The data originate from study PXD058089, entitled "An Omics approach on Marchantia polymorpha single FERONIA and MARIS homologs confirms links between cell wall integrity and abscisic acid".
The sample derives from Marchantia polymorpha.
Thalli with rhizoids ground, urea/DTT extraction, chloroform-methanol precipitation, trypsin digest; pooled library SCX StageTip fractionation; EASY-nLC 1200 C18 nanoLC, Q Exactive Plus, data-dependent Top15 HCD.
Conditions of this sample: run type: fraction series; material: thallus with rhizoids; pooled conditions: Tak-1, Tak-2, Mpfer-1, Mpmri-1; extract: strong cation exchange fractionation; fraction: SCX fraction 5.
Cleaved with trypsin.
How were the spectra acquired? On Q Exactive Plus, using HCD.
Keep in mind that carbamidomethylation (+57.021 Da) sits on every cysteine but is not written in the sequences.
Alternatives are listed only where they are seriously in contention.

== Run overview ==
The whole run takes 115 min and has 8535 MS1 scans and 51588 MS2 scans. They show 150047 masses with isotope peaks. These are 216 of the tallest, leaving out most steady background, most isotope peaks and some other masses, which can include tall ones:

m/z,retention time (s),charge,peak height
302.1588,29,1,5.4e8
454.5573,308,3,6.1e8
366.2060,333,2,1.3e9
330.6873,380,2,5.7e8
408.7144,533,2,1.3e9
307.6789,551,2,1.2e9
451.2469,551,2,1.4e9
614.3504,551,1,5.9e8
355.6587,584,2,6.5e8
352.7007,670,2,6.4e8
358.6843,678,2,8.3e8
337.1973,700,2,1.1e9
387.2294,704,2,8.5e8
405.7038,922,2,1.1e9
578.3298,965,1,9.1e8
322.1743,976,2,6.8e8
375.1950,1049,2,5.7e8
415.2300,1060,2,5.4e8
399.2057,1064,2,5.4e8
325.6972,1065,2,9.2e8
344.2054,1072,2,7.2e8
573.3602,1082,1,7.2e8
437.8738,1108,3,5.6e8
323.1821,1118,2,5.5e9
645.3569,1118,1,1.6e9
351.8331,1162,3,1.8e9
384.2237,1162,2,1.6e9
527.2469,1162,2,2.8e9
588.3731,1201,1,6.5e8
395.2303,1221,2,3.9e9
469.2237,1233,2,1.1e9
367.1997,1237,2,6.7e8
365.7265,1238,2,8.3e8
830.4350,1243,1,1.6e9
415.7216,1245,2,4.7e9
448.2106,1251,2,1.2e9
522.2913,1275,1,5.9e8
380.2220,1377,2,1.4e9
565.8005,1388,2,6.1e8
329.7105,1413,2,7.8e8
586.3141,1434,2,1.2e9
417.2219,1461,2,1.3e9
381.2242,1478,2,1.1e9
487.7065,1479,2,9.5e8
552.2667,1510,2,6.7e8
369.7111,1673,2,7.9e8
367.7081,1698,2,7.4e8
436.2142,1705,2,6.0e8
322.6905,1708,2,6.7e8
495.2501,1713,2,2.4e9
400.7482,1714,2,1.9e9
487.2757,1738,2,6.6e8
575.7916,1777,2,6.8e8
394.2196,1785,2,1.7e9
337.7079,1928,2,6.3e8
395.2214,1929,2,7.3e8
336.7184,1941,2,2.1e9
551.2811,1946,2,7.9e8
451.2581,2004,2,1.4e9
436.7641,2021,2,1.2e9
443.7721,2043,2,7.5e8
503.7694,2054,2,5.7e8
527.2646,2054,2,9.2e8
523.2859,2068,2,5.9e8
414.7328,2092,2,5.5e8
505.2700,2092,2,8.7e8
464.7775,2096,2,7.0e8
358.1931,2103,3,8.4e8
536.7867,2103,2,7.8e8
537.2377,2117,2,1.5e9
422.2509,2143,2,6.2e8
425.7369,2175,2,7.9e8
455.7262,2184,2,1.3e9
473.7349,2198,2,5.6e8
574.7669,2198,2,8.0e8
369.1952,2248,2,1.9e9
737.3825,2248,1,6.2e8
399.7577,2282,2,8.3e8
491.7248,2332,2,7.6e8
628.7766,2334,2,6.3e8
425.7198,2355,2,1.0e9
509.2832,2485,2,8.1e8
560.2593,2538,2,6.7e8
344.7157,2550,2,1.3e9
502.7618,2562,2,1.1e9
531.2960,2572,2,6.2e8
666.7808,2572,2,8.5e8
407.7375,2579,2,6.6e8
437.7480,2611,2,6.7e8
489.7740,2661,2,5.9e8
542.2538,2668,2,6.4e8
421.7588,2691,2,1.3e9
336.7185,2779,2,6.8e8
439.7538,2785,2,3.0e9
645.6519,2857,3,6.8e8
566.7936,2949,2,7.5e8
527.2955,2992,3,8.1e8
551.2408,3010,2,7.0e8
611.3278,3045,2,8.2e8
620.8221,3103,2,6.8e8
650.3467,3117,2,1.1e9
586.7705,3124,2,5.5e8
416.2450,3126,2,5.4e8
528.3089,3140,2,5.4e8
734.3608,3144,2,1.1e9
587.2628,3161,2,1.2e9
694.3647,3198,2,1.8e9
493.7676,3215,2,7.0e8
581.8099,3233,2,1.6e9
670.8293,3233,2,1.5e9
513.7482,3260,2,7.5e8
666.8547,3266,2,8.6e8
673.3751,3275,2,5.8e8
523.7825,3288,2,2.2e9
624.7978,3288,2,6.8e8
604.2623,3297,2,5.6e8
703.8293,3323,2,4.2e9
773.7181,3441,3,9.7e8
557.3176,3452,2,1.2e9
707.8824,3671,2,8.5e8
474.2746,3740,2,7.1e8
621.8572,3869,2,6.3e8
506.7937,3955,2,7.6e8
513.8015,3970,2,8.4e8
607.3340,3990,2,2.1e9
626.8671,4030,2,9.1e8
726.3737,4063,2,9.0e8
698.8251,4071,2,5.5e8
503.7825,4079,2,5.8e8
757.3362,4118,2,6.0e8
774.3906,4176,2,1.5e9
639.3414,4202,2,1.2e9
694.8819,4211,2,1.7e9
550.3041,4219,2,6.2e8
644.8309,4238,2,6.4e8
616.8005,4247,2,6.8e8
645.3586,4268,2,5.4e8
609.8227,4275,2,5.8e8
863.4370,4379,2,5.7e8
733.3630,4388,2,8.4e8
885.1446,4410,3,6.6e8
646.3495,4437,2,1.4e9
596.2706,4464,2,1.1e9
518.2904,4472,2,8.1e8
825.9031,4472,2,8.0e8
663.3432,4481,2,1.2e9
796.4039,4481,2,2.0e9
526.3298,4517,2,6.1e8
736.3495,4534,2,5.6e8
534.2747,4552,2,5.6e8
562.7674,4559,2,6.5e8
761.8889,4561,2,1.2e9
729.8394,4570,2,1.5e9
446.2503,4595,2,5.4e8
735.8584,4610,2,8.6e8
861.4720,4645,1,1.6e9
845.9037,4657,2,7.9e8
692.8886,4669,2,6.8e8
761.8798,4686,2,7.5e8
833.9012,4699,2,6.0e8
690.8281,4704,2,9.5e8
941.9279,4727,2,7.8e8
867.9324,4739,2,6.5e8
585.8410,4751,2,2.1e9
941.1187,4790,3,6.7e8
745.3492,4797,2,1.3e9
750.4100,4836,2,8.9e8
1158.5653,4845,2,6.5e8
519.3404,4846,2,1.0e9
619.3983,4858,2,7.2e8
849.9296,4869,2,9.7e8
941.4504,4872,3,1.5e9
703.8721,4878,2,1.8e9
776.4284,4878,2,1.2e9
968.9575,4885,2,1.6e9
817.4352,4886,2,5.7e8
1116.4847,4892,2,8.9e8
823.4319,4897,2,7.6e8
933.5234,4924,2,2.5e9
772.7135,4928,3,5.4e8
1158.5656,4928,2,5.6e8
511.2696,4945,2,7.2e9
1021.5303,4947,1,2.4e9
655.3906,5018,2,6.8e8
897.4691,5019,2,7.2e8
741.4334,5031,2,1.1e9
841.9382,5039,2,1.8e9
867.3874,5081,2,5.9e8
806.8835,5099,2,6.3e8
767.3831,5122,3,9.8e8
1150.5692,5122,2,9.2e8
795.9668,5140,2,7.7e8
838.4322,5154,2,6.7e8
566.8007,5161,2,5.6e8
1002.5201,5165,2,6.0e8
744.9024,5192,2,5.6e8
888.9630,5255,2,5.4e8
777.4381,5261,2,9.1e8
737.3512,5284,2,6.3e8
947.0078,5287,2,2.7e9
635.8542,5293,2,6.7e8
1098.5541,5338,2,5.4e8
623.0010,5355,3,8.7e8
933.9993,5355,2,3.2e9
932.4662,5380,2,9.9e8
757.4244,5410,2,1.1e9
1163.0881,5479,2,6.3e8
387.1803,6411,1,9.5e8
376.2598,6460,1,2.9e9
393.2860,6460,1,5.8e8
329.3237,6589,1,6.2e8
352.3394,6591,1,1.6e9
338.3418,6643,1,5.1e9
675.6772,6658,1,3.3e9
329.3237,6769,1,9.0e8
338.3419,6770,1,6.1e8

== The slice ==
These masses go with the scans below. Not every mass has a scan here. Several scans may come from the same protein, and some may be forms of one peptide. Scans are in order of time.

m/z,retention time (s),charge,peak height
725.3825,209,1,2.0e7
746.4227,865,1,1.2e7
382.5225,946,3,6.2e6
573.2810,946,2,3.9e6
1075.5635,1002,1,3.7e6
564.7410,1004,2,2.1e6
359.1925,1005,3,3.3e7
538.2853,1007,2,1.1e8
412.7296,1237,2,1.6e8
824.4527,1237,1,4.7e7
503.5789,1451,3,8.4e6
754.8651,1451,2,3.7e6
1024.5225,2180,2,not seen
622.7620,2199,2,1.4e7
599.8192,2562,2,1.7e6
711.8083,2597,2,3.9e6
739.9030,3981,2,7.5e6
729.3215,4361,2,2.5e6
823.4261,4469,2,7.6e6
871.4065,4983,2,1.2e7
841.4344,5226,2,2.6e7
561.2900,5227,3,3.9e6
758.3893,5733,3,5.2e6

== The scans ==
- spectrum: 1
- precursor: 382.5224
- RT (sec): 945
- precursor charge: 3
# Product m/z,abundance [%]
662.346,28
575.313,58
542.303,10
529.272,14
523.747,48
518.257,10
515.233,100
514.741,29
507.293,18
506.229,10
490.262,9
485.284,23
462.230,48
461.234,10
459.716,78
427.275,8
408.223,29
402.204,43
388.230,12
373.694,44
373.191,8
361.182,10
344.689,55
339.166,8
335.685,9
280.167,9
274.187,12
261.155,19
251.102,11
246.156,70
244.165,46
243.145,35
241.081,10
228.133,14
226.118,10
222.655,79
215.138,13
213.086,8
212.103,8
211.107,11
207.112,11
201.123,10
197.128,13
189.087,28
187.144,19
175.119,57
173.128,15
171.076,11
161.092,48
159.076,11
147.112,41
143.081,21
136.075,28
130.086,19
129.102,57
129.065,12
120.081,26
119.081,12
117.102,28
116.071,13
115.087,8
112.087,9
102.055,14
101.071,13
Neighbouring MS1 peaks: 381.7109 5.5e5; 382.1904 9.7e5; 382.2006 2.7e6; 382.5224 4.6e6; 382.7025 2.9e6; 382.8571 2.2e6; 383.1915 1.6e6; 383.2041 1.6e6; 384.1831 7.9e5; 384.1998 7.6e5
Rank 1: VQDDEDLRR (0.99)
Source protein: MI domain-containing protein (MARPO_0154s0021, A0A2R6W4L9)
Assigned peaks:
| m/z | ion |
|---|---|
| 101.071 | Q immonium |
| 102.055 | E immonium |
| 112.087 | R-NH3 immonium |
| 175.119 | y1 |
| 211.107 | b2-NH3 |
| 222.655 | y3++ |
| 228.133 | b2 |
| 280.167 | y4++ |
| 335.685 | y5-H2O++ |
| 344.689 | y5++ |
| 402.204 | y6++ |
| 427.275 | y3-NH3 |
| 459.716 | y7++ |
| 514.741 | y8-H2O++ |
| 515.233 | y8-NH3++ |
| 523.747 | y8++ |
| 542.303 | y4-NH3 |

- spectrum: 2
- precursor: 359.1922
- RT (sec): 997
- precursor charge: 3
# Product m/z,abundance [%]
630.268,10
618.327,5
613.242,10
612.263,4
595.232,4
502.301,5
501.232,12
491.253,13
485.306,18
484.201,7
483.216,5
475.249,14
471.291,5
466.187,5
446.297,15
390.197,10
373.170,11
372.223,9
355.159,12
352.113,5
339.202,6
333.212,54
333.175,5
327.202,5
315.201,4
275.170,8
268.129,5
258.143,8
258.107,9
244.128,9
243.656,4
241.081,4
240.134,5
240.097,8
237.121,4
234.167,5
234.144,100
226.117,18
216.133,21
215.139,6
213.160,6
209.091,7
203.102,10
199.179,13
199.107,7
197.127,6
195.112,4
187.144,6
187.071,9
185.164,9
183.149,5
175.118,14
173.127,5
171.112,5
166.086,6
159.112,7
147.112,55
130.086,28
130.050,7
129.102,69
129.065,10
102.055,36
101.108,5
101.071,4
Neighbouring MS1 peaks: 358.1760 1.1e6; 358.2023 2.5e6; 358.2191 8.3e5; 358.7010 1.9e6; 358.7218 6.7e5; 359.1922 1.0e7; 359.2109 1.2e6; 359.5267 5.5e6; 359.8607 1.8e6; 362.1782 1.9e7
Rank 1: DKEQELVSK (0.99)
Source protein: MI domain-containing protein (MARPO_0154s0021, A0A2R6W4L9)
Assigned peaks:
| m/z | ion |
|---|---|
| 101.071 | Q immonium |
| 101.108 | K immonium |
| 102.055 | E immonium |
| 129.102 | y1-H2O |
| 130.086 | y1-NH3 |
| 147.112 | y1 |
| 185.164 | int LV-CO |
| 213.160 | int LV |
| 215.139 | y4-NH3++ |
| 216.133 | a2 |
| 226.117 | b2-H2O |
| 234.144 | y2 |
| 240.097 | int EQ-H2O |
| 240.134 | int KE-H2O |
| 244.128 | b2 |
| 258.107 | int EQ |
| 258.143 | int KE |
| 315.201 | y3-H2O |
| 333.212 | y3 |
| 355.159 | b3-H2O |
| 373.170 | b3 |
| 446.297 | y4 |
| 483.216 | b4-H2O |
| 484.201 | b4-NH3 |
| 501.232 | b4 |
| 612.263 | b5-H2O |
| 613.242 | b5-NH3 |
| 630.268 | b5 |

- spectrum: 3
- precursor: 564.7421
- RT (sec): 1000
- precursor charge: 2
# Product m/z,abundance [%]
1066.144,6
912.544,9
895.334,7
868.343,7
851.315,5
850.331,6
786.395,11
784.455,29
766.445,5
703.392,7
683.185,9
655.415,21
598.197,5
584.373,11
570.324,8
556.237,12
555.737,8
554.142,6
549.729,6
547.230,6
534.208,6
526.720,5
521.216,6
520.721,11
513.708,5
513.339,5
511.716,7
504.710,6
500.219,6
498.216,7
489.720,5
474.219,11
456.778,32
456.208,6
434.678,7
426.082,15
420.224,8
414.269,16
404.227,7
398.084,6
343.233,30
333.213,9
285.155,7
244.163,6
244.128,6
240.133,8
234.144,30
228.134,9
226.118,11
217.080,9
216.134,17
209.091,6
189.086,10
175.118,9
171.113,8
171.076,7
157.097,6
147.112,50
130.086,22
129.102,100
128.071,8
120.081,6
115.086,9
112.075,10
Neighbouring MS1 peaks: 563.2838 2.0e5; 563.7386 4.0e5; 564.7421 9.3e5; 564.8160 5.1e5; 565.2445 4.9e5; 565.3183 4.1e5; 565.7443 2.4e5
Relative to scan 2, the neutral mass is about 52.91 Da heavier. Shared peaks include scan 2's b2, y1, y2 and y3. Moved by the same mass: scan 2's b3 to 426.082, b4 to 554.142, b5 to 683.185.
Rank 1: DKEQELVSK plus an iron(III) ion in place of three protons (+52.911 Da), site not determined (0.90)
Source protein: MI domain-containing protein (MARPO_0154s0021, A0A2R6W4L9)
Assigned peaks:
| m/z | ion |
|---|---|
| 129.102 | y1-H2O |
| 130.086 | y1-NH3 |
| 147.112 | y1 |
| 216.134 | a2 |
| 226.118 | b2-H2O |
| 234.144 | y2 |
| 244.128 | b2 |
| 333.213 | y3 |
| 398.084 | a3 |
| 426.082 | b3 |
| 498.216 | y8-H2O++ |
| 554.142 | b4 |
| 555.737 | parent-H2O++ |
| 556.237 | parent-NH3++ |
| 683.185 | b5 |
| 703.392 | y6 |
| 895.334 | b7 |

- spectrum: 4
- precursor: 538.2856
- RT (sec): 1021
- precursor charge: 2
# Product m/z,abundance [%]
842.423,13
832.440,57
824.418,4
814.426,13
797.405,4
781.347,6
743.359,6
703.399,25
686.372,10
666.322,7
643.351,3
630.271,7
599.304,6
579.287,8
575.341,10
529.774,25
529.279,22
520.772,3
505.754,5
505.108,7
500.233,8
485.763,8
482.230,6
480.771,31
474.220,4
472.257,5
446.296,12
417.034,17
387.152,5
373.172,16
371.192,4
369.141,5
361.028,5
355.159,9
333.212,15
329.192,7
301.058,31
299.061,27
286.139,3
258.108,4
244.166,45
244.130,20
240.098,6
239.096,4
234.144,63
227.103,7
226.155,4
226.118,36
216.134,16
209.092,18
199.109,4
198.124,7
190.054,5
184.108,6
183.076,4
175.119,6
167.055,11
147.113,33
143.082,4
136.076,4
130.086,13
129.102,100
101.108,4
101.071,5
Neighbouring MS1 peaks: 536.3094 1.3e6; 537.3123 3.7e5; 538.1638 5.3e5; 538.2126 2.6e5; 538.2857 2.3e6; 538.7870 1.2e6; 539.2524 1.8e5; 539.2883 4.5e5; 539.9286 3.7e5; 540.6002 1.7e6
Same neutral mass as scan 2, at another charge and at about the same time. Shared peaks include that scan's b2, b3, b5, y1, y2, y3 and y4.
Rank 1: DKEQELVSK (0.99)
Source protein: MI domain-containing protein (MARPO_0154s0021, A0A2R6W4L9)
Assigned peaks:
| m/z | ion |
|---|---|
| 101.071 | Q immonium |
| 101.108 | K immonium |
| 129.102 | y1-H2O |
| 130.086 | y1-NH3 |
| 147.113 | y1 |
| 216.134 | a2 |
| 226.118 | b2-H2O |
| 227.103 | b2-NH3 |
| 234.144 | y2 |
| 240.098 | int EQ-H2O |
| 244.130 | b2 |
| 258.108 | int EQ |
| 333.212 | y3 |
| 355.159 | b3-H2O |
| 369.141 | int EQE-H2O |
| 371.192 | int QEL |
| 373.172 | b3 |
| 387.152 | int EQE |
| 446.296 | y4 |
| 472.257 | y8-NH3++ |
| 480.771 | y8++ |
| 500.233 | int EQEL |
| 529.279 | parent-H2O++ |
| 529.774 | parent-NH3++ |
| 575.341 | y5 |
| 630.271 | b5 |
| 686.372 | y6-NH3 |
| 703.399 | y6 |
| 743.359 | b6 |
| 814.426 | y7-H2O |
| 824.418 | b7-H2O |
| 832.440 | y7 |
| 842.423 | b7 |

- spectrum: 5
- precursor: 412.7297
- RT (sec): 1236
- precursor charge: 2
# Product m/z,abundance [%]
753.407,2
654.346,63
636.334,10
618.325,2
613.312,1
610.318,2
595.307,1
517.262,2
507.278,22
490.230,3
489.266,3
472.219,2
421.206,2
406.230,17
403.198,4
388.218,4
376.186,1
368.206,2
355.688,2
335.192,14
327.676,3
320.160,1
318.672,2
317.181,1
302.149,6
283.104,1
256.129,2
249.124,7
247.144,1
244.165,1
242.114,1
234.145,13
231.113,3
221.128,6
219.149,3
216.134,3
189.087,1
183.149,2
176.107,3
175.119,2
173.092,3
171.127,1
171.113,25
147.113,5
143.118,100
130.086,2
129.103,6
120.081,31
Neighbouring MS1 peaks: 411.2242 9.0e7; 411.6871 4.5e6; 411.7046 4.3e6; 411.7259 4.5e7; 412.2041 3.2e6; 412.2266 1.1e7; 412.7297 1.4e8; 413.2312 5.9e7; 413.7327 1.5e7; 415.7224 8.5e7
Rank 1: AVFTATSK (0.99)
Source protein: MI domain-containing protein (MARPO_0154s0021, A0A2R6W4L9)
Assigned peaks:
| m/z | ion |
|---|---|
| 120.081 | F immonium |
| 129.103 | y1-H2O |
| 130.086 | y1-NH3 |
| 143.118 | a2 |
| 147.113 | y1 |
| 171.113 | b2 |
| 173.092 | int TA |
| 189.087 | int TS |
| 216.134 | y2-H2O |
| 219.149 | int VF-CO |
| 221.128 | int FT-CO |
| 231.113 | int FT-H2O |
| 234.145 | y2 |
| 247.144 | int VF |
| 249.124 | int FT |
| 302.149 | int FTA-H2O |
| 317.181 | y3-H2O |
| 318.672 | y6-H2O++ |
| 320.160 | int FTA |
| 327.676 | y6++ |
| 335.192 | y3 |
| 368.206 | y7-H2O++ |
| 388.218 | y4-H2O |
| 406.230 | y4 |
| 421.206 | int FTAT |
| 489.266 | y5-H2O |
| 507.278 | y5 |
| 636.334 | y6-H2O |
| 654.346 | y6 |
| 753.407 | y7 |

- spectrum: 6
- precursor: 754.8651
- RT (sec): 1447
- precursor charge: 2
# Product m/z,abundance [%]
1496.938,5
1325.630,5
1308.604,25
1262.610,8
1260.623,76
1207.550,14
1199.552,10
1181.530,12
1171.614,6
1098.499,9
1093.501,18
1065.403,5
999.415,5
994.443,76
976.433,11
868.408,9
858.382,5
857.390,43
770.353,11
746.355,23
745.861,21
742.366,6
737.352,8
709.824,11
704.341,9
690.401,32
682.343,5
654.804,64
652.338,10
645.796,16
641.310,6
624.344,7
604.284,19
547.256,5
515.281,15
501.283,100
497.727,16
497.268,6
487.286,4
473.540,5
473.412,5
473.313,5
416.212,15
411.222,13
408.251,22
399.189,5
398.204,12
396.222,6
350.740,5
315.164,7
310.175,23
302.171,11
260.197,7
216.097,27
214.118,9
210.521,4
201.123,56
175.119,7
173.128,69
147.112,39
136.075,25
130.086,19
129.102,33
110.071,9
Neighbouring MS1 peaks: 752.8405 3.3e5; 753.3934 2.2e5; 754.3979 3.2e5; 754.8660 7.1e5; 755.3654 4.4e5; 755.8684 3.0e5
Rank 1: TVTNVHSETETYK (0.99)
Source protein: Subtilisin-like protease SBT2.5 (AXG93_4542s1220, A0A176W233)
Assigned peaks:
| m/z | ion |
|---|---|
| 110.071 | H immonium |
| 129.102 | y1-H2O |
| 130.086 | y1-NH3 |
| 136.075 | Y immonium |
| 147.112 | y1 |
| 173.128 | a2 |
| 201.123 | b2 |
| 214.118 | int NV |
| 216.097 | int TN |
| 302.171 | b3 |
| 310.175 | y2 |
| 315.164 | int VTN |
| 398.204 | b4-H2O |
| 399.189 | b4-NH3 |
| 411.222 | y3 |
| 416.212 | b4 |
| 487.286 | a5 |
| 497.268 | b5-H2O |
| 497.727 | y8++ |
| 515.281 | b5 |
| 547.256 | y9++ |
| 604.284 | y10++ |
| 624.344 | a6 |
| 641.310 | y5 |
| 645.796 | y11-H2O++ |
| 652.338 | b6 |
| 654.804 | y11++ |
| 704.341 | y12++ |
| 745.861 | parent-H2O++ |
| 746.355 | parent-NH3++ |
| 770.353 | y6 |
| 857.390 | y7 |
| 868.408 | b8 |
| 976.433 | y8-H2O |
| 994.443 | y8 |
| 1093.501 | y9 |
| 1098.499 | b10 |
| 1181.530 | b11-H2O |
| 1199.552 | b11 |
| 1207.550 | y10 |
| 1308.604 | y11 |

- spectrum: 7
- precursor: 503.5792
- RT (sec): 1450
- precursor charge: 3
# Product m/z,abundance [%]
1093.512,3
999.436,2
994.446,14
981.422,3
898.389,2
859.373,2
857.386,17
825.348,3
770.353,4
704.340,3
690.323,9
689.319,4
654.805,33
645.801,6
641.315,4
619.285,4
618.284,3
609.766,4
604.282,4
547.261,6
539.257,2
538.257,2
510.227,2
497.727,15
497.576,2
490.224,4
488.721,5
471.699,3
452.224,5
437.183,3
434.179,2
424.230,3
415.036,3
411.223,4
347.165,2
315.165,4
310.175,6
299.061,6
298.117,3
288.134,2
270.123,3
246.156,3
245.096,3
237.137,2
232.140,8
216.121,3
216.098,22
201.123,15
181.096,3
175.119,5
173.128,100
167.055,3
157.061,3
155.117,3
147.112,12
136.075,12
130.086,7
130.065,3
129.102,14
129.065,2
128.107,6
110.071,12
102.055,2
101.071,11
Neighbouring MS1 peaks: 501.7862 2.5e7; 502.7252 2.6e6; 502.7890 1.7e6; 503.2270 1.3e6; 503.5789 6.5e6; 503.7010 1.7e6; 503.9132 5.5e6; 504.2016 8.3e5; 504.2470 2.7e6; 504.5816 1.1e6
The same neutral mass as scan 6, at another charge and at about the same time. Shared peaks include scan 6's y7, y8, y8++, y9, y9++, y10++, y11++ and y12++.
Rank 1: TVTNVHSETETYK (0.99)
Source protein: Subtilisin-like protease SBT2.5 (AXG93_4542s1220, A0A176W233)
Assigned peaks:
| m/z | ion |
|---|---|
| 102.055 | E immonium |
| 110.071 | H immonium |
| 129.102 | y1-H2O |
| 130.086 | y1-NH3 |
| 136.075 | Y immonium |
| 147.112 | y1 |
| 173.128 | a2 |
| 201.123 | b2 |
| 216.098 | int TN |
| 310.175 | y2 |
| 315.165 | int VTN |
| 411.223 | y3 |
| 452.224 | int TNVH |
| 488.721 | y8-H2O++ |
| 497.576 | parent-H2O+++ |
| 497.727 | y8++ |
| 538.257 | y9-H2O++ |
| 547.261 | y9++ |
| 604.282 | y10++ |
| 641.315 | y5 |
| 645.801 | y11-H2O++ |
| 654.805 | y11++ |
| 704.340 | y12++ |
| 770.353 | y6 |
| 857.386 | y7 |
| 994.446 | y8 |
| 1093.512 | y9 |

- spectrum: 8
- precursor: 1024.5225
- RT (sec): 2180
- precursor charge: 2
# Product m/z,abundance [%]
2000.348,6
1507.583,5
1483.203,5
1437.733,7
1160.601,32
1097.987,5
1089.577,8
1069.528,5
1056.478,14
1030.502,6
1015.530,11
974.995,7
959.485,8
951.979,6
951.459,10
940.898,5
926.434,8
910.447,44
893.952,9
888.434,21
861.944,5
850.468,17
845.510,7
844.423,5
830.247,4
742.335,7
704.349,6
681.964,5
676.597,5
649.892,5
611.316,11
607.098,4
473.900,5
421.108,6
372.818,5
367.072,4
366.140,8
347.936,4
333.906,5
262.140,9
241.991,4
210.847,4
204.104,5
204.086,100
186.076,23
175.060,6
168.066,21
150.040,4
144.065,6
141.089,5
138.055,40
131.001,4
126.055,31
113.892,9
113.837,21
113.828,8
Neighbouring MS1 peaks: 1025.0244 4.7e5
Rank 1: VPEREPPAAAAAPSSQQVDK (0.99)
Source protein: MI domain-containing protein (MARPO_0154s0021, A0A2R6W4L9)
Assigned peaks:
| m/z | ion |
|---|---|
| 262.140 | y2 |
| 611.316 | b5 |
| 704.349 | y6 |
| 844.423 | b17++ |
| 861.944 | y17++ |
| 888.434 | y8 |
| 893.952 | b18++ |
| 951.459 | b19++ |
| 959.485 | y9 |
| 974.995 | y19++ |
| 1015.530 | parent-H2O++ |
| 1030.502 | y10 |
| 1089.577 | b11 |
| 1160.601 | b12 |
| 1437.733 | y15 |

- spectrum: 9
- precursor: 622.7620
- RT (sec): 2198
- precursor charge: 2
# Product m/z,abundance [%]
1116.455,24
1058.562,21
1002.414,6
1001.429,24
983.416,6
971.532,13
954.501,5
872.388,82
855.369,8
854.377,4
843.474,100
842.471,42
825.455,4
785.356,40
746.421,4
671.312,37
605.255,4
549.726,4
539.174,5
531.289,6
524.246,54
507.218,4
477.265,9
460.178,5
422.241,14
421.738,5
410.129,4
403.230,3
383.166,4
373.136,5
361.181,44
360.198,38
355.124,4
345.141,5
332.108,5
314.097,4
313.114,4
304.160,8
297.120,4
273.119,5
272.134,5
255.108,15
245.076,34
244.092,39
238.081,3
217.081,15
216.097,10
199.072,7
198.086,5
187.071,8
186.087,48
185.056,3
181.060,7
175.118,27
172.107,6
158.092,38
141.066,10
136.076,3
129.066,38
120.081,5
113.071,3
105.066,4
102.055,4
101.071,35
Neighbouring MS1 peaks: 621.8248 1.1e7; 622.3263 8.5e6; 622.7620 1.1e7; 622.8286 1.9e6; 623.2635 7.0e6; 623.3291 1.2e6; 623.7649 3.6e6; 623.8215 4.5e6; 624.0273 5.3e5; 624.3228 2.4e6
Rank 1: GADESNFYGER (0.99)
Source protein: Subtilisin-like protease SBT2.5 (AXG93_4542s1220, A0A176W233)
Assigned peaks:
| m/z | ion |
|---|---|
| 101.071 | a2 |
| 102.055 | E immonium |
| 120.081 | F immonium |
| 129.066 | b2 |
| 136.076 | Y immonium |
| 158.092 | y1-NH3 |
| 175.118 | y1 |
| 187.071 | int AD |
| 199.072 | int ES-H2O |
| 216.097 | a3 |
| 217.081 | int ES |
| 244.092 | b3 |
| 245.076 | int DE |
| 304.160 | y2 |
| 314.097 | int DES-H2O |
| 332.108 | int DES |
| 345.141 | a4 |
| 355.124 | b4-H2O |
| 361.181 | y3 |
| 373.136 | b4 |
| 507.218 | y4-NH3 |
| 524.246 | y4 |
| 549.726 | y9-H2O++ |
| 671.312 | y5 |
| 785.356 | y6 |
| 854.377 | y7-H2O |
| 855.369 | y7-NH3 |
| 872.388 | y7 |
| 983.416 | y8-H2O |
| 1001.429 | y8 |
| 1116.455 | y9 |
Further peaks fit a co-eluting peptide: NASQPTIQVER (2+), giving b2 186.087, b3 273.119, y3 403.230, y4 531.289, y7 842.471

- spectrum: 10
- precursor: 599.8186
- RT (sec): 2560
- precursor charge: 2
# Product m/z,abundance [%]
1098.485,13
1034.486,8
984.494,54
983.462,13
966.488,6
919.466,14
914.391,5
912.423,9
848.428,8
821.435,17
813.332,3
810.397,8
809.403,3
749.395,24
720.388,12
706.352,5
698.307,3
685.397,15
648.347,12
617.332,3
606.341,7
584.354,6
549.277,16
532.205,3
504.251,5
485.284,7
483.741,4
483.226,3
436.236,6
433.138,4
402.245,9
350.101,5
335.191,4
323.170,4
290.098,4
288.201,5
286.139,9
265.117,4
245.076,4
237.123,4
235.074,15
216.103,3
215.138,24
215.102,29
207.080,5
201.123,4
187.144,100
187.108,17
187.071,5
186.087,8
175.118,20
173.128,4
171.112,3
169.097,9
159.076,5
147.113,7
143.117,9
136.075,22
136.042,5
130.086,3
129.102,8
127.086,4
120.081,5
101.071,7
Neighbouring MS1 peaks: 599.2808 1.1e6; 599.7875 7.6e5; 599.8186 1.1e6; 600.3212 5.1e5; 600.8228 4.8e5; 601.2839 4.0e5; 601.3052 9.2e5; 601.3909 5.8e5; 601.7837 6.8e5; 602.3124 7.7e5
Rank 1: TIYTNGLTSTK (0.99)
Source protein: Beta-lactamase-related domain-containing protein (Mp_4g00050, A0AAF6B4Q3)
Assigned peaks:
| m/z | ion |
|---|---|
| 129.102 | y1-H2O |
| 130.086 | y1-NH3 |
| 136.075 | Y immonium |
| 147.113 | y1 |
| 187.144 | a2 |
| 215.138 | b2 |
| 335.191 | y3 |
| 436.236 | y4 |
| 483.741 | y9-H2O++ |
| 606.341 | y6 |
| 720.388 | y7 |
| 821.435 | y8 |
| 966.488 | y9-H2O |
| 984.494 | y9 |

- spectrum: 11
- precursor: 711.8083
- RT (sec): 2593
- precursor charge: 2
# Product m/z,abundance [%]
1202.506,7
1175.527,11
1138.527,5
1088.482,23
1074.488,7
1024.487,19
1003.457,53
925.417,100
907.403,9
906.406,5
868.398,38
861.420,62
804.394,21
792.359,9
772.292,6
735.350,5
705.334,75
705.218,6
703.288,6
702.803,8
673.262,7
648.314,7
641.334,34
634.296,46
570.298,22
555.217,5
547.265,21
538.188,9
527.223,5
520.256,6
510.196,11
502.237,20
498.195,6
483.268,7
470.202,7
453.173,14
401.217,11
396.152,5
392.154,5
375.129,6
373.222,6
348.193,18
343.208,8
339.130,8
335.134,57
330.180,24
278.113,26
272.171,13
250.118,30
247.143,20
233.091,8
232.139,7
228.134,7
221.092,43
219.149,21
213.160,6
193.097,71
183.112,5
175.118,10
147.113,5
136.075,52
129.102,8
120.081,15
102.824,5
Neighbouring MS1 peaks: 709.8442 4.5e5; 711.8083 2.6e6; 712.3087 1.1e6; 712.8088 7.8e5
Rank 1: GYNYGYASGM[Oxidation]APR (0.99)
Source protein: Subtilisin-like protease SBT2.5 (AXG93_4542s1220, A0A176W233)
Assigned peaks:
| m/z | ion |
|---|---|
| 136.075 | Y immonium |
| 175.118 | y1 |
| 193.097 | a2 |
| 221.092 | b2 |
| 250.118 | int YN-CO |
| 272.171 | y2 |
| 278.113 | int YN |
| 335.134 | b3 |
| 343.208 | y3 |
| 470.202 | a4 |
| 483.268 | y5-CH4SO |
| 498.195 | b4 |
| 527.223 | a5 |
| 538.188 | b5-NH3 |
| 547.265 | y5 |
| 555.217 | b5 |
| 570.298 | y6-CH4SO |
| 634.296 | y6 |
| 641.334 | y7-CH4SO |
| 702.803 | parent-H2O++ |
| 703.288 | parent-NH3++ |
| 705.334 | y7 |
| 772.292 | b7-NH3 |
| 804.394 | y8-CH4SO |
| 861.420 | y9-CH4SO |
| 868.398 | y8 |
| 907.403 | y9-H2O |
| 925.417 | y9 |
| 1024.487 | y10-CH4SO |
| 1088.482 | y10 |
| 1138.527 | y11-CH4SO |

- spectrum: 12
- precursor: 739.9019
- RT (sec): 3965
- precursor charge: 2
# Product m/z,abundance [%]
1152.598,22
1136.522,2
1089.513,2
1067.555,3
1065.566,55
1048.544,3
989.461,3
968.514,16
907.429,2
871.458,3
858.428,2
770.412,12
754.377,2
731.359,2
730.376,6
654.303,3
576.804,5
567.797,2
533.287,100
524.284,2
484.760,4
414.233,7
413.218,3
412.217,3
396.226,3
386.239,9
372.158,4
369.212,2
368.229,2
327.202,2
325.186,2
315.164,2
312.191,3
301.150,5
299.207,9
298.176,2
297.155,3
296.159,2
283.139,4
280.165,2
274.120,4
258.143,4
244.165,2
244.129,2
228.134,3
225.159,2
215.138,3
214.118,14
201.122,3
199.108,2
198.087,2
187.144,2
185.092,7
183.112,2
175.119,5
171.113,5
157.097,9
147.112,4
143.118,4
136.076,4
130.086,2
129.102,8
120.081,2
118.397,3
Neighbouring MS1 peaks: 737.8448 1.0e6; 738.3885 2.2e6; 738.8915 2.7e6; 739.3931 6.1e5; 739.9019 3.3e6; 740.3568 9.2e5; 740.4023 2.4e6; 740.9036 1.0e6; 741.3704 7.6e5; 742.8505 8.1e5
Rank 1: GVGLSPPTPNSSPIR (0.99)
Source protein: Subtilisin-like protease SBT2.5 (AXG93_4542s1220, A0A176W233)
Assigned peaks:
| m/z | ion |
|---|---|
| 129.102 | a2 |
| 143.118 | int GL-CO |
| 157.097 | b2 |
| 171.113 | int GL |
| 175.119 | y1 |
| 183.112 | int LS-H2O |
| 185.092 | int SP |
| 199.108 | int PT |
| 201.122 | int LS |
| 214.118 | b3 |
| 258.143 | int GLS |
| 280.165 | int LSP-H2O |
| 296.159 | int PPT |
| 298.176 | int LSP |
| 299.207 | a4 |
| 327.202 | b4 |
| 368.229 | y3-NH3 |
| 386.239 | a5 |
| 396.226 | b5-H2O |
| 414.233 | b5 |
| 484.760 | y9++ |
| 524.284 | y10-H2O++ |
| 533.287 | y10++ |
| 567.797 | y11-H2O++ |
| 576.804 | y11++ |
| 770.412 | y7 |
| 871.458 | y8 |
| 968.514 | y9 |
| 1048.544 | y10-NH3 |
| 1065.566 | y10 |
| 1152.598 | y11 |

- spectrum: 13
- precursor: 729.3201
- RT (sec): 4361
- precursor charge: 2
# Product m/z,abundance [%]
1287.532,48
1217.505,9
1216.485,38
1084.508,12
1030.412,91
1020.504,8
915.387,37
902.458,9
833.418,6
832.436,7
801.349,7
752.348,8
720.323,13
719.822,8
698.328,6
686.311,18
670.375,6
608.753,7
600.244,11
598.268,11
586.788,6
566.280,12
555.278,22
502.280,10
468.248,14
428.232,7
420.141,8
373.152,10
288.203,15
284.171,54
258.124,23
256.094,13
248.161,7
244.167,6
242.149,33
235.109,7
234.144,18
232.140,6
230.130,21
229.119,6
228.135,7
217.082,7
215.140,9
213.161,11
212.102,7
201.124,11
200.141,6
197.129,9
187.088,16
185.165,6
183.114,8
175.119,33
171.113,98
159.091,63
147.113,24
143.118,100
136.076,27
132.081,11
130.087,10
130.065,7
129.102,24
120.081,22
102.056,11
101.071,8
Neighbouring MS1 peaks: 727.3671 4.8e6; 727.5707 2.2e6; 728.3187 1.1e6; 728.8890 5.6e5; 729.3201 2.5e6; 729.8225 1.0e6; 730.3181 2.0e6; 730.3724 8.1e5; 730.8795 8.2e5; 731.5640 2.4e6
Rank 1: AVAWDNDMSSFSK (0.99)
Source protein: Terpene synthase (Mp_3g18500, A0AAF6B280)
Assigned peaks:
| m/z | ion |
|---|---|
| 120.081 | F immonium |
| 129.102 | y1-H2O |
| 130.087 | y1-NH3 |
| 143.118 | a2 |
| 147.113 | y1 |
| 159.091 | W immonium |
| 171.113 | b2 |
| 230.130 | int AW-CO |
| 234.144 | y2 |
| 235.109 | int SF |
| 242.149 | b3 |
| 258.124 | int AW |
| 373.152 | int AWD |
| 428.232 | b4 |
| 468.248 | y4 |
| 555.278 | y5 |
| 600.244 | y10-NH3++ |
| 608.753 | y10++ |
| 686.311 | y6 |
| 720.323 | parent-H2O++ |
| 801.349 | y7 |
| 915.387 | y8 |
| 1030.412 | y9 |
| 1216.485 | y10 |
| 1287.532 | y11 |

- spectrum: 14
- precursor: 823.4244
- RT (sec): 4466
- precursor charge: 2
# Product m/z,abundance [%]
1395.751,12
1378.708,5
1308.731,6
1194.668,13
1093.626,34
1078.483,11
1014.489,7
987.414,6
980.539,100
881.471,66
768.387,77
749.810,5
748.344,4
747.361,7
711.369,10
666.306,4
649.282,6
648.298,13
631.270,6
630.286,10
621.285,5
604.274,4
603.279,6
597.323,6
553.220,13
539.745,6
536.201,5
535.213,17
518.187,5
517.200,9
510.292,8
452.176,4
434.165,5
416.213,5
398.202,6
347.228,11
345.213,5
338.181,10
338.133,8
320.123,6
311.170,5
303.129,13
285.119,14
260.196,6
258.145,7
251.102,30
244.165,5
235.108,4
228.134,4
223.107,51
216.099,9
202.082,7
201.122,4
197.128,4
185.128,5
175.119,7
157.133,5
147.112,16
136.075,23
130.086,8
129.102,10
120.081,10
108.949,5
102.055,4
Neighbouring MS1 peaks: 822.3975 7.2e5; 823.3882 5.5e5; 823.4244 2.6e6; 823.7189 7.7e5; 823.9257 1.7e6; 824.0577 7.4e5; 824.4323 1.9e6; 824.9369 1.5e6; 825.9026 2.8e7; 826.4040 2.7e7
Rank 1: SYSNTIVLGNSYSIK (0.99)
Source protein: Subtilisin-like protease SBT2.5 (AXG93_4542s1220, A0A176W233)
Assigned peaks:
| m/z | ion |
|---|---|
| 129.102 | y1-H2O |
| 130.086 | y1-NH3 |
| 136.075 | Y immonium |
| 147.112 | y1 |
| 201.122 | int SI |
| 202.082 | int SN |
| 216.099 | int NT |
| 223.107 | a2 |
| 251.102 | b2 |
| 260.196 | y2 |
| 285.119 | int SNT-H2O |
| 303.129 | int SNT |
| 320.123 | b3-H2O |
| 338.133 | b3 |
| 347.228 | y3 |
| 416.213 | int SNTI |
| 434.165 | b4-H2O |
| 452.176 | b4 |
| 510.292 | y4 |
| 535.213 | b5-H2O |
| 536.201 | b5-NH3 |
| 553.220 | b5 |
| 597.323 | y5 |
| 648.298 | b6-H2O |
| 649.282 | b6-NH3 |
| 666.306 | b6 |
| 711.369 | y6 |
| 747.361 | b7-H2O |
| 748.344 | b7-NH3 |
| 768.387 | y7 |
| 881.471 | y8 |
| 980.539 | y9 |
| 1093.626 | y10 |
| 1194.668 | y11 |
| 1378.708 | y13-NH3 |
| 1395.751 | y13 |

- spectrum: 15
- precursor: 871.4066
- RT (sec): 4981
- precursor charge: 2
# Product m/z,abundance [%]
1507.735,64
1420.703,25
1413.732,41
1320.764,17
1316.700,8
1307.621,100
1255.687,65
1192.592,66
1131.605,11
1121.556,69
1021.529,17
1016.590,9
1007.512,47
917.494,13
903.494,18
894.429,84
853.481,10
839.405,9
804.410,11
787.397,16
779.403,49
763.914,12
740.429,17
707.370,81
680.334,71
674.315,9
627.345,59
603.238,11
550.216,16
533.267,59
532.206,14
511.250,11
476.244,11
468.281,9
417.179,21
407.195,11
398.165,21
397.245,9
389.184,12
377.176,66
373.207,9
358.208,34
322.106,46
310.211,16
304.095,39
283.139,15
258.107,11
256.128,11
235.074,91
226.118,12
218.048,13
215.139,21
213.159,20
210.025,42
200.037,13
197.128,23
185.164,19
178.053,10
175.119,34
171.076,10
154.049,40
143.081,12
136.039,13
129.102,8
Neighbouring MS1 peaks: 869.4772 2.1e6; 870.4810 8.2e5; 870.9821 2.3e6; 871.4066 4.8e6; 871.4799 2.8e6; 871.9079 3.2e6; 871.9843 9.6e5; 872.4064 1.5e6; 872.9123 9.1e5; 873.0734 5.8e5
Rank 1: SM[Oxidation]SLDANLDVFGVSDR (0.99)
Source protein: MI domain-containing protein (MARPO_0154s0021, A0A2R6W4L9)
Assigned peaks:
| m/z | ion |
|---|---|
| 171.076 | b2-CH4SO |
| 175.119 | y1 |
| 235.074 | b2 |
| 258.107 | b3-CH4SO |
| 304.095 | b3-H2O |
| 322.106 | b3 |
| 377.176 | y3 |
| 417.179 | b4-H2O |
| 476.244 | y4 |
| 532.206 | b5-H2O |
| 533.267 | y5 |
| 550.216 | b5 |
| 603.238 | b6-H2O |
| 680.334 | y6 |
| 779.403 | y7 |
| 839.405 | parent-CH4SO++ |
| 894.429 | y8 |
| 1007.512 | y9 |
| 1121.556 | y10 |
| 1192.592 | y11 |
| 1307.621 | y12 |
| 1420.703 | y13 |
| 1507.735 | y14 |

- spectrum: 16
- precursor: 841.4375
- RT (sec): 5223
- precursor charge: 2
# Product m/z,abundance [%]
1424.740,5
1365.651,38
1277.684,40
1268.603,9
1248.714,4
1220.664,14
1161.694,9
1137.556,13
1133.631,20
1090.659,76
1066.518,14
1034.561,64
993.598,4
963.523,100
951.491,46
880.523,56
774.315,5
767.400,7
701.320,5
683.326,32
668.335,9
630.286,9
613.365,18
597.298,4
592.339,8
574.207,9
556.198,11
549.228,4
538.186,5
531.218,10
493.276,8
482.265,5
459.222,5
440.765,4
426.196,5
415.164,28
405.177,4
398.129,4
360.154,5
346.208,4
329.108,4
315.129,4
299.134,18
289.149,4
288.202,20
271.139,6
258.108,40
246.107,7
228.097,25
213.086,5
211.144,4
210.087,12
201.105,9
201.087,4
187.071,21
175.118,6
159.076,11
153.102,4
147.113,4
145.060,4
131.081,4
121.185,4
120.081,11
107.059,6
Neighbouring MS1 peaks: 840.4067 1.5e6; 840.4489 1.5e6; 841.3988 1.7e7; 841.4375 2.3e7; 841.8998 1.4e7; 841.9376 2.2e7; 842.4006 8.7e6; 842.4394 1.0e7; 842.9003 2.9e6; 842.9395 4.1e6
Rank 1: DAAFGSVAPVVATFSSR (0.90)
Source protein: Subtilisin-like protease SBT2.5 (AXG93_4542s1220, A0A176W233)
Assigned peaks:
| m/z | ion |
|---|---|
| 120.081 | F immonium |
| 145.060 | int GS |
| 159.076 | a2 |
| 175.118 | y1 |
| 187.071 | b2 |
| 258.108 | b3 |
| 405.177 | b4 |
| 482.265 | y9++ |
| 531.218 | b6-H2O |
| 549.228 | b6 |
| 597.298 | y5 |
| 630.286 | b7-H2O |
| 668.335 | y6 |
| 701.320 | b8-H2O |
| 767.400 | y7 |
| 963.523 | y9 |
| 1034.561 | y10 |
| 1133.631 | y11 |
| 1220.664 | y12 |
| 1277.684 | y13 |
| 1424.740 | y14 |
Further peaks fit a co-eluting peptide: ASSAPMADPFDVFAQK (2+), giving y1 147.113, b3 246.107, y3 346.208, y4 493.276, y5 592.339, y8 951.491, y9 1066.518, y10 1137.556, y11 1268.603, y12 1365.651

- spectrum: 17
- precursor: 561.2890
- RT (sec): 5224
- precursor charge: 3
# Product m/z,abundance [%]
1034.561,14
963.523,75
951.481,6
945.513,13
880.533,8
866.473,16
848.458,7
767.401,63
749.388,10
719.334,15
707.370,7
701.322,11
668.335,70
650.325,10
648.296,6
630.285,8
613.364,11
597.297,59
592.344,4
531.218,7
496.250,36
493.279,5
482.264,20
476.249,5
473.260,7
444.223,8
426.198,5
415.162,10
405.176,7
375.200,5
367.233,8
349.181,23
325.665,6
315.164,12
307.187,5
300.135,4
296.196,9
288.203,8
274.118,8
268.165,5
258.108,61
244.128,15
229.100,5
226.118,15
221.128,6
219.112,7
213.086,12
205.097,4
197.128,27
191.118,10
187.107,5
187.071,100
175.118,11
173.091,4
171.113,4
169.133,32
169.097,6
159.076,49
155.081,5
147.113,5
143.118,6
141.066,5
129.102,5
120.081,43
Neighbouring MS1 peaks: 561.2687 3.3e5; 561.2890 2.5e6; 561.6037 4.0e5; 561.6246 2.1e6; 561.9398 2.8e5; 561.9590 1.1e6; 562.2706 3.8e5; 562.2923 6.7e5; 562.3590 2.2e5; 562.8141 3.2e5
Same neutral mass as scan 16, at another charge and at about the same time. Recurring here: scan 16's b4, y1, y5, y6, y7, y9, y9++ and y10.
Rank 1: DAAFGSVAPVVATFSSR (0.99)
Source protein: Subtilisin-like protease SBT2.5 (AXG93_4542s1220, A0A176W233)
Assigned peaks:
| m/z | ion |
|---|---|
| 120.081 | F immonium |
| 143.118 | int VA-CO |
| 155.081 | int AT-H2O |
| 159.076 | a2 |
| 169.097 | int AP |
| 169.133 | int PV-CO |
| 171.113 | int VA |
| 173.091 | int AT |
| 175.118 | y1 |
| 187.071 | b2 |
| 187.107 | int SV |
| 191.118 | int AF-CO |
| 197.128 | int PV |
| 205.097 | int FG |
| 219.112 | int AF |
| 226.118 | int GSV-H2O |
| 244.128 | int GSV |
| 258.108 | b3 |
| 268.165 | int VAP |
| 296.196 | int PVV |
| 315.164 | int GSVA |
| 325.665 | y6-H2O++ |
| 349.181 | y3 |
| 367.233 | int VAPV |
| 375.200 | y7-H2O++ |
| 405.176 | b4 |
| 473.260 | y9-H2O++ |
| 482.264 | y9++ |
| 496.250 | y4 |
| 531.218 | b6-H2O |
| 597.297 | y5 |
| 630.285 | b7-H2O |
| 648.296 | b7 |
| 650.325 | y6-H2O |
| 668.335 | y6 |
| 701.322 | b8-H2O |
| 719.334 | b8 |
| 749.388 | y7-H2O |
| 767.401 | y7 |
| 848.458 | y8-H2O |
| 866.473 | y8 |
| 945.513 | y9-H2O |
| 963.523 | y9 |
| 1034.561 | y10 |

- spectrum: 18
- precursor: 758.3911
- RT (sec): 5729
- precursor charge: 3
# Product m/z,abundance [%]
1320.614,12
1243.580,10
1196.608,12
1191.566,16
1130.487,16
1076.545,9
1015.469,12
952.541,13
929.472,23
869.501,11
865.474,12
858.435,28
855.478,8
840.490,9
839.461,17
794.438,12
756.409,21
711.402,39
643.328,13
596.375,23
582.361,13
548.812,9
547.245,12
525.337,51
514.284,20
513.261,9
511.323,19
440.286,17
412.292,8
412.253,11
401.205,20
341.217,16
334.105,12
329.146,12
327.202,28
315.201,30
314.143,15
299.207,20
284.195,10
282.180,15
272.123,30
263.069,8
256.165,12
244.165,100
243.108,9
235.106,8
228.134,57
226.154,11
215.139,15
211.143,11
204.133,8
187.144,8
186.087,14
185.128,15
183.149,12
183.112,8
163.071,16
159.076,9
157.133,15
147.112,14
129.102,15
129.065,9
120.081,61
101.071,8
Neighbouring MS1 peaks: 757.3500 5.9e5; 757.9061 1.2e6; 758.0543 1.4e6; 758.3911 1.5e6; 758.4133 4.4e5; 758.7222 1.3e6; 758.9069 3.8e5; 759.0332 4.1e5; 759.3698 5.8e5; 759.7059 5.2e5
Rank 1: AGVVLAAEQLEDFAM[Oxidation]DAPLAPK via the M+1 peak (0.99)
Source protein: MI domain-containing protein (MARPO_0154s0021, A0A2R6W4L9)
Assigned peaks:
| m/z | ion |
|---|---|
| 101.071 | a2 |
| 120.081 | F immonium |
| 129.065 | b2 |
| 129.102 | y1-H2O |
| 147.112 | y1 |
| 157.133 | int LA-CO |
| 183.149 | int PL-CO |
| 185.128 | int LA |
| 211.143 | int PL |
| 226.154 | y2-H2O |
| 228.134 | b3 |
| 244.165 | y2 |
| 256.165 | int GVV |
| 263.069 | int M[Oxidation]D |
| 272.123 | int AAE |
| 282.180 | int APL |
| 284.195 | int VLA |
| 299.207 | a4 |
| 315.201 | y3 |
| 327.202 | b4 |
| 329.146 | int AEQ |
| 334.105 | int AM[Oxidation]D |
| 412.292 | a5 |
| 440.286 | b5 |
| 511.323 | b6 |
| 525.337 | y5 |
| 582.361 | b7 |
| 596.375 | y6 |
| 711.402 | b8 |
| 794.438 | y8-CH4SO |
| 839.461 | b9 |
| 858.435 | y8 |
| 865.474 | y9-CH4SO |
| 929.472 | y9 |
| 952.541 | b10 |
| 1076.545 | y10 |
| 1191.566 | y11 |
| 1196.608 | b12 |
| 1320.614 | y12 |

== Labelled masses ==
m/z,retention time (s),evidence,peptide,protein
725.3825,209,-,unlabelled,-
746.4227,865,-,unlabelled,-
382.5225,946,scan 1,VQDDEDLRR,MI domain-containing protein (A0A2R6W4L9)
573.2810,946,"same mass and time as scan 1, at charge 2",VQDDEDLRR,MI domain-containing protein (A0A2R6W4L9)
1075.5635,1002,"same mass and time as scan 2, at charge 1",DKEQELVSK,MI domain-containing protein (A0A2R6W4L9)
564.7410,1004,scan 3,DKEQELVSK with an iron(III) ion in place of three protons (+52.911 Da) (unlocalised),MI domain-containing protein (A0A2R6W4L9)
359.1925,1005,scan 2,DKEQELVSK,MI domain-containing protein (A0A2R6W4L9)
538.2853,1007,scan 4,DKEQELVSK,MI domain-containing protein (A0A2R6W4L9)
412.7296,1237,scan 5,AVFTATSK,MI domain-containing protein (A0A2R6W4L9)
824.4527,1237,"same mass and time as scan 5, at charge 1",AVFTATSK,MI domain-containing protein (A0A2R6W4L9)
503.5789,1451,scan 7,TVTNVHSETETYK,Subtilisin-like protease SBT2.5 (A0A176W233)
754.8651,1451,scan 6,TVTNVHSETETYK,Subtilisin-like protease SBT2.5 (A0A176W233)
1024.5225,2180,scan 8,VPEREPPAAAAAPSSQQVDK,MI domain-containing protein (A0A2R6W4L9)
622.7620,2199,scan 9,GADESNFYGER,Subtilisin-like protease SBT2.5 (A0A176W233)
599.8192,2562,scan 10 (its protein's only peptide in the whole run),TIYTNGLTSTK,Beta-lactamase-related domain-containing protein (A0AAF6B4Q3) (rests on one peptide)
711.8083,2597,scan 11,GYNYGYASGM[Oxidation]APR,Subtilisin-like protease SBT2.5 (A0A176W233)
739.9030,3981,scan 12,GVGLSPPTPNSSPIR,Subtilisin-like protease SBT2.5 (A0A176W233)
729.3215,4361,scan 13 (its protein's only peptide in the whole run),AVAWDNDMSSFSK,Terpene synthase (A0AAF6B280) (rests on one peptide)
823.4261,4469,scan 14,SYSNTIVLGNSYSIK,Subtilisin-like protease SBT2.5 (A0A176W233)
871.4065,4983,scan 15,SM[Oxidation]SLDANLDVFGVSDR,MI domain-containing protein (A0A2R6W4L9)
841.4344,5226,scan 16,DAAFGSVAPVVATFSSR,Subtilisin-like protease SBT2.5 (A0A176W233)
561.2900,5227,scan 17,DAAFGSVAPVVATFSSR,Subtilisin-like protease SBT2.5 (A0A176W233)
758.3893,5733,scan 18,AGVVLAAEQLEDFAM[Oxidation]DAPLAPK via the M+1 peak,MI domain-containing protein (A0A2R6W4L9)

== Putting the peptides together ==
- Scans 1, 2, 3, 4, 5, 8, 15 and 18: 6 peptides of MI domain-containing protein (MARPO_0154s0021, A0A2R6W4L9). These scans cover residues 658-677, 727-735, 753-774, 801-817 and 834-849 of its 868 residues.
- Scans 6, 7, 9, 11, 12, 14, 16 and 17: 6 peptides of Subtilisin-like protease SBT2.5 (AXG93_4542s1220, A0A176W233). These scans cover residues 277-289, 389-418, 549-565, 599-609 and 758-770 of its 841 residues.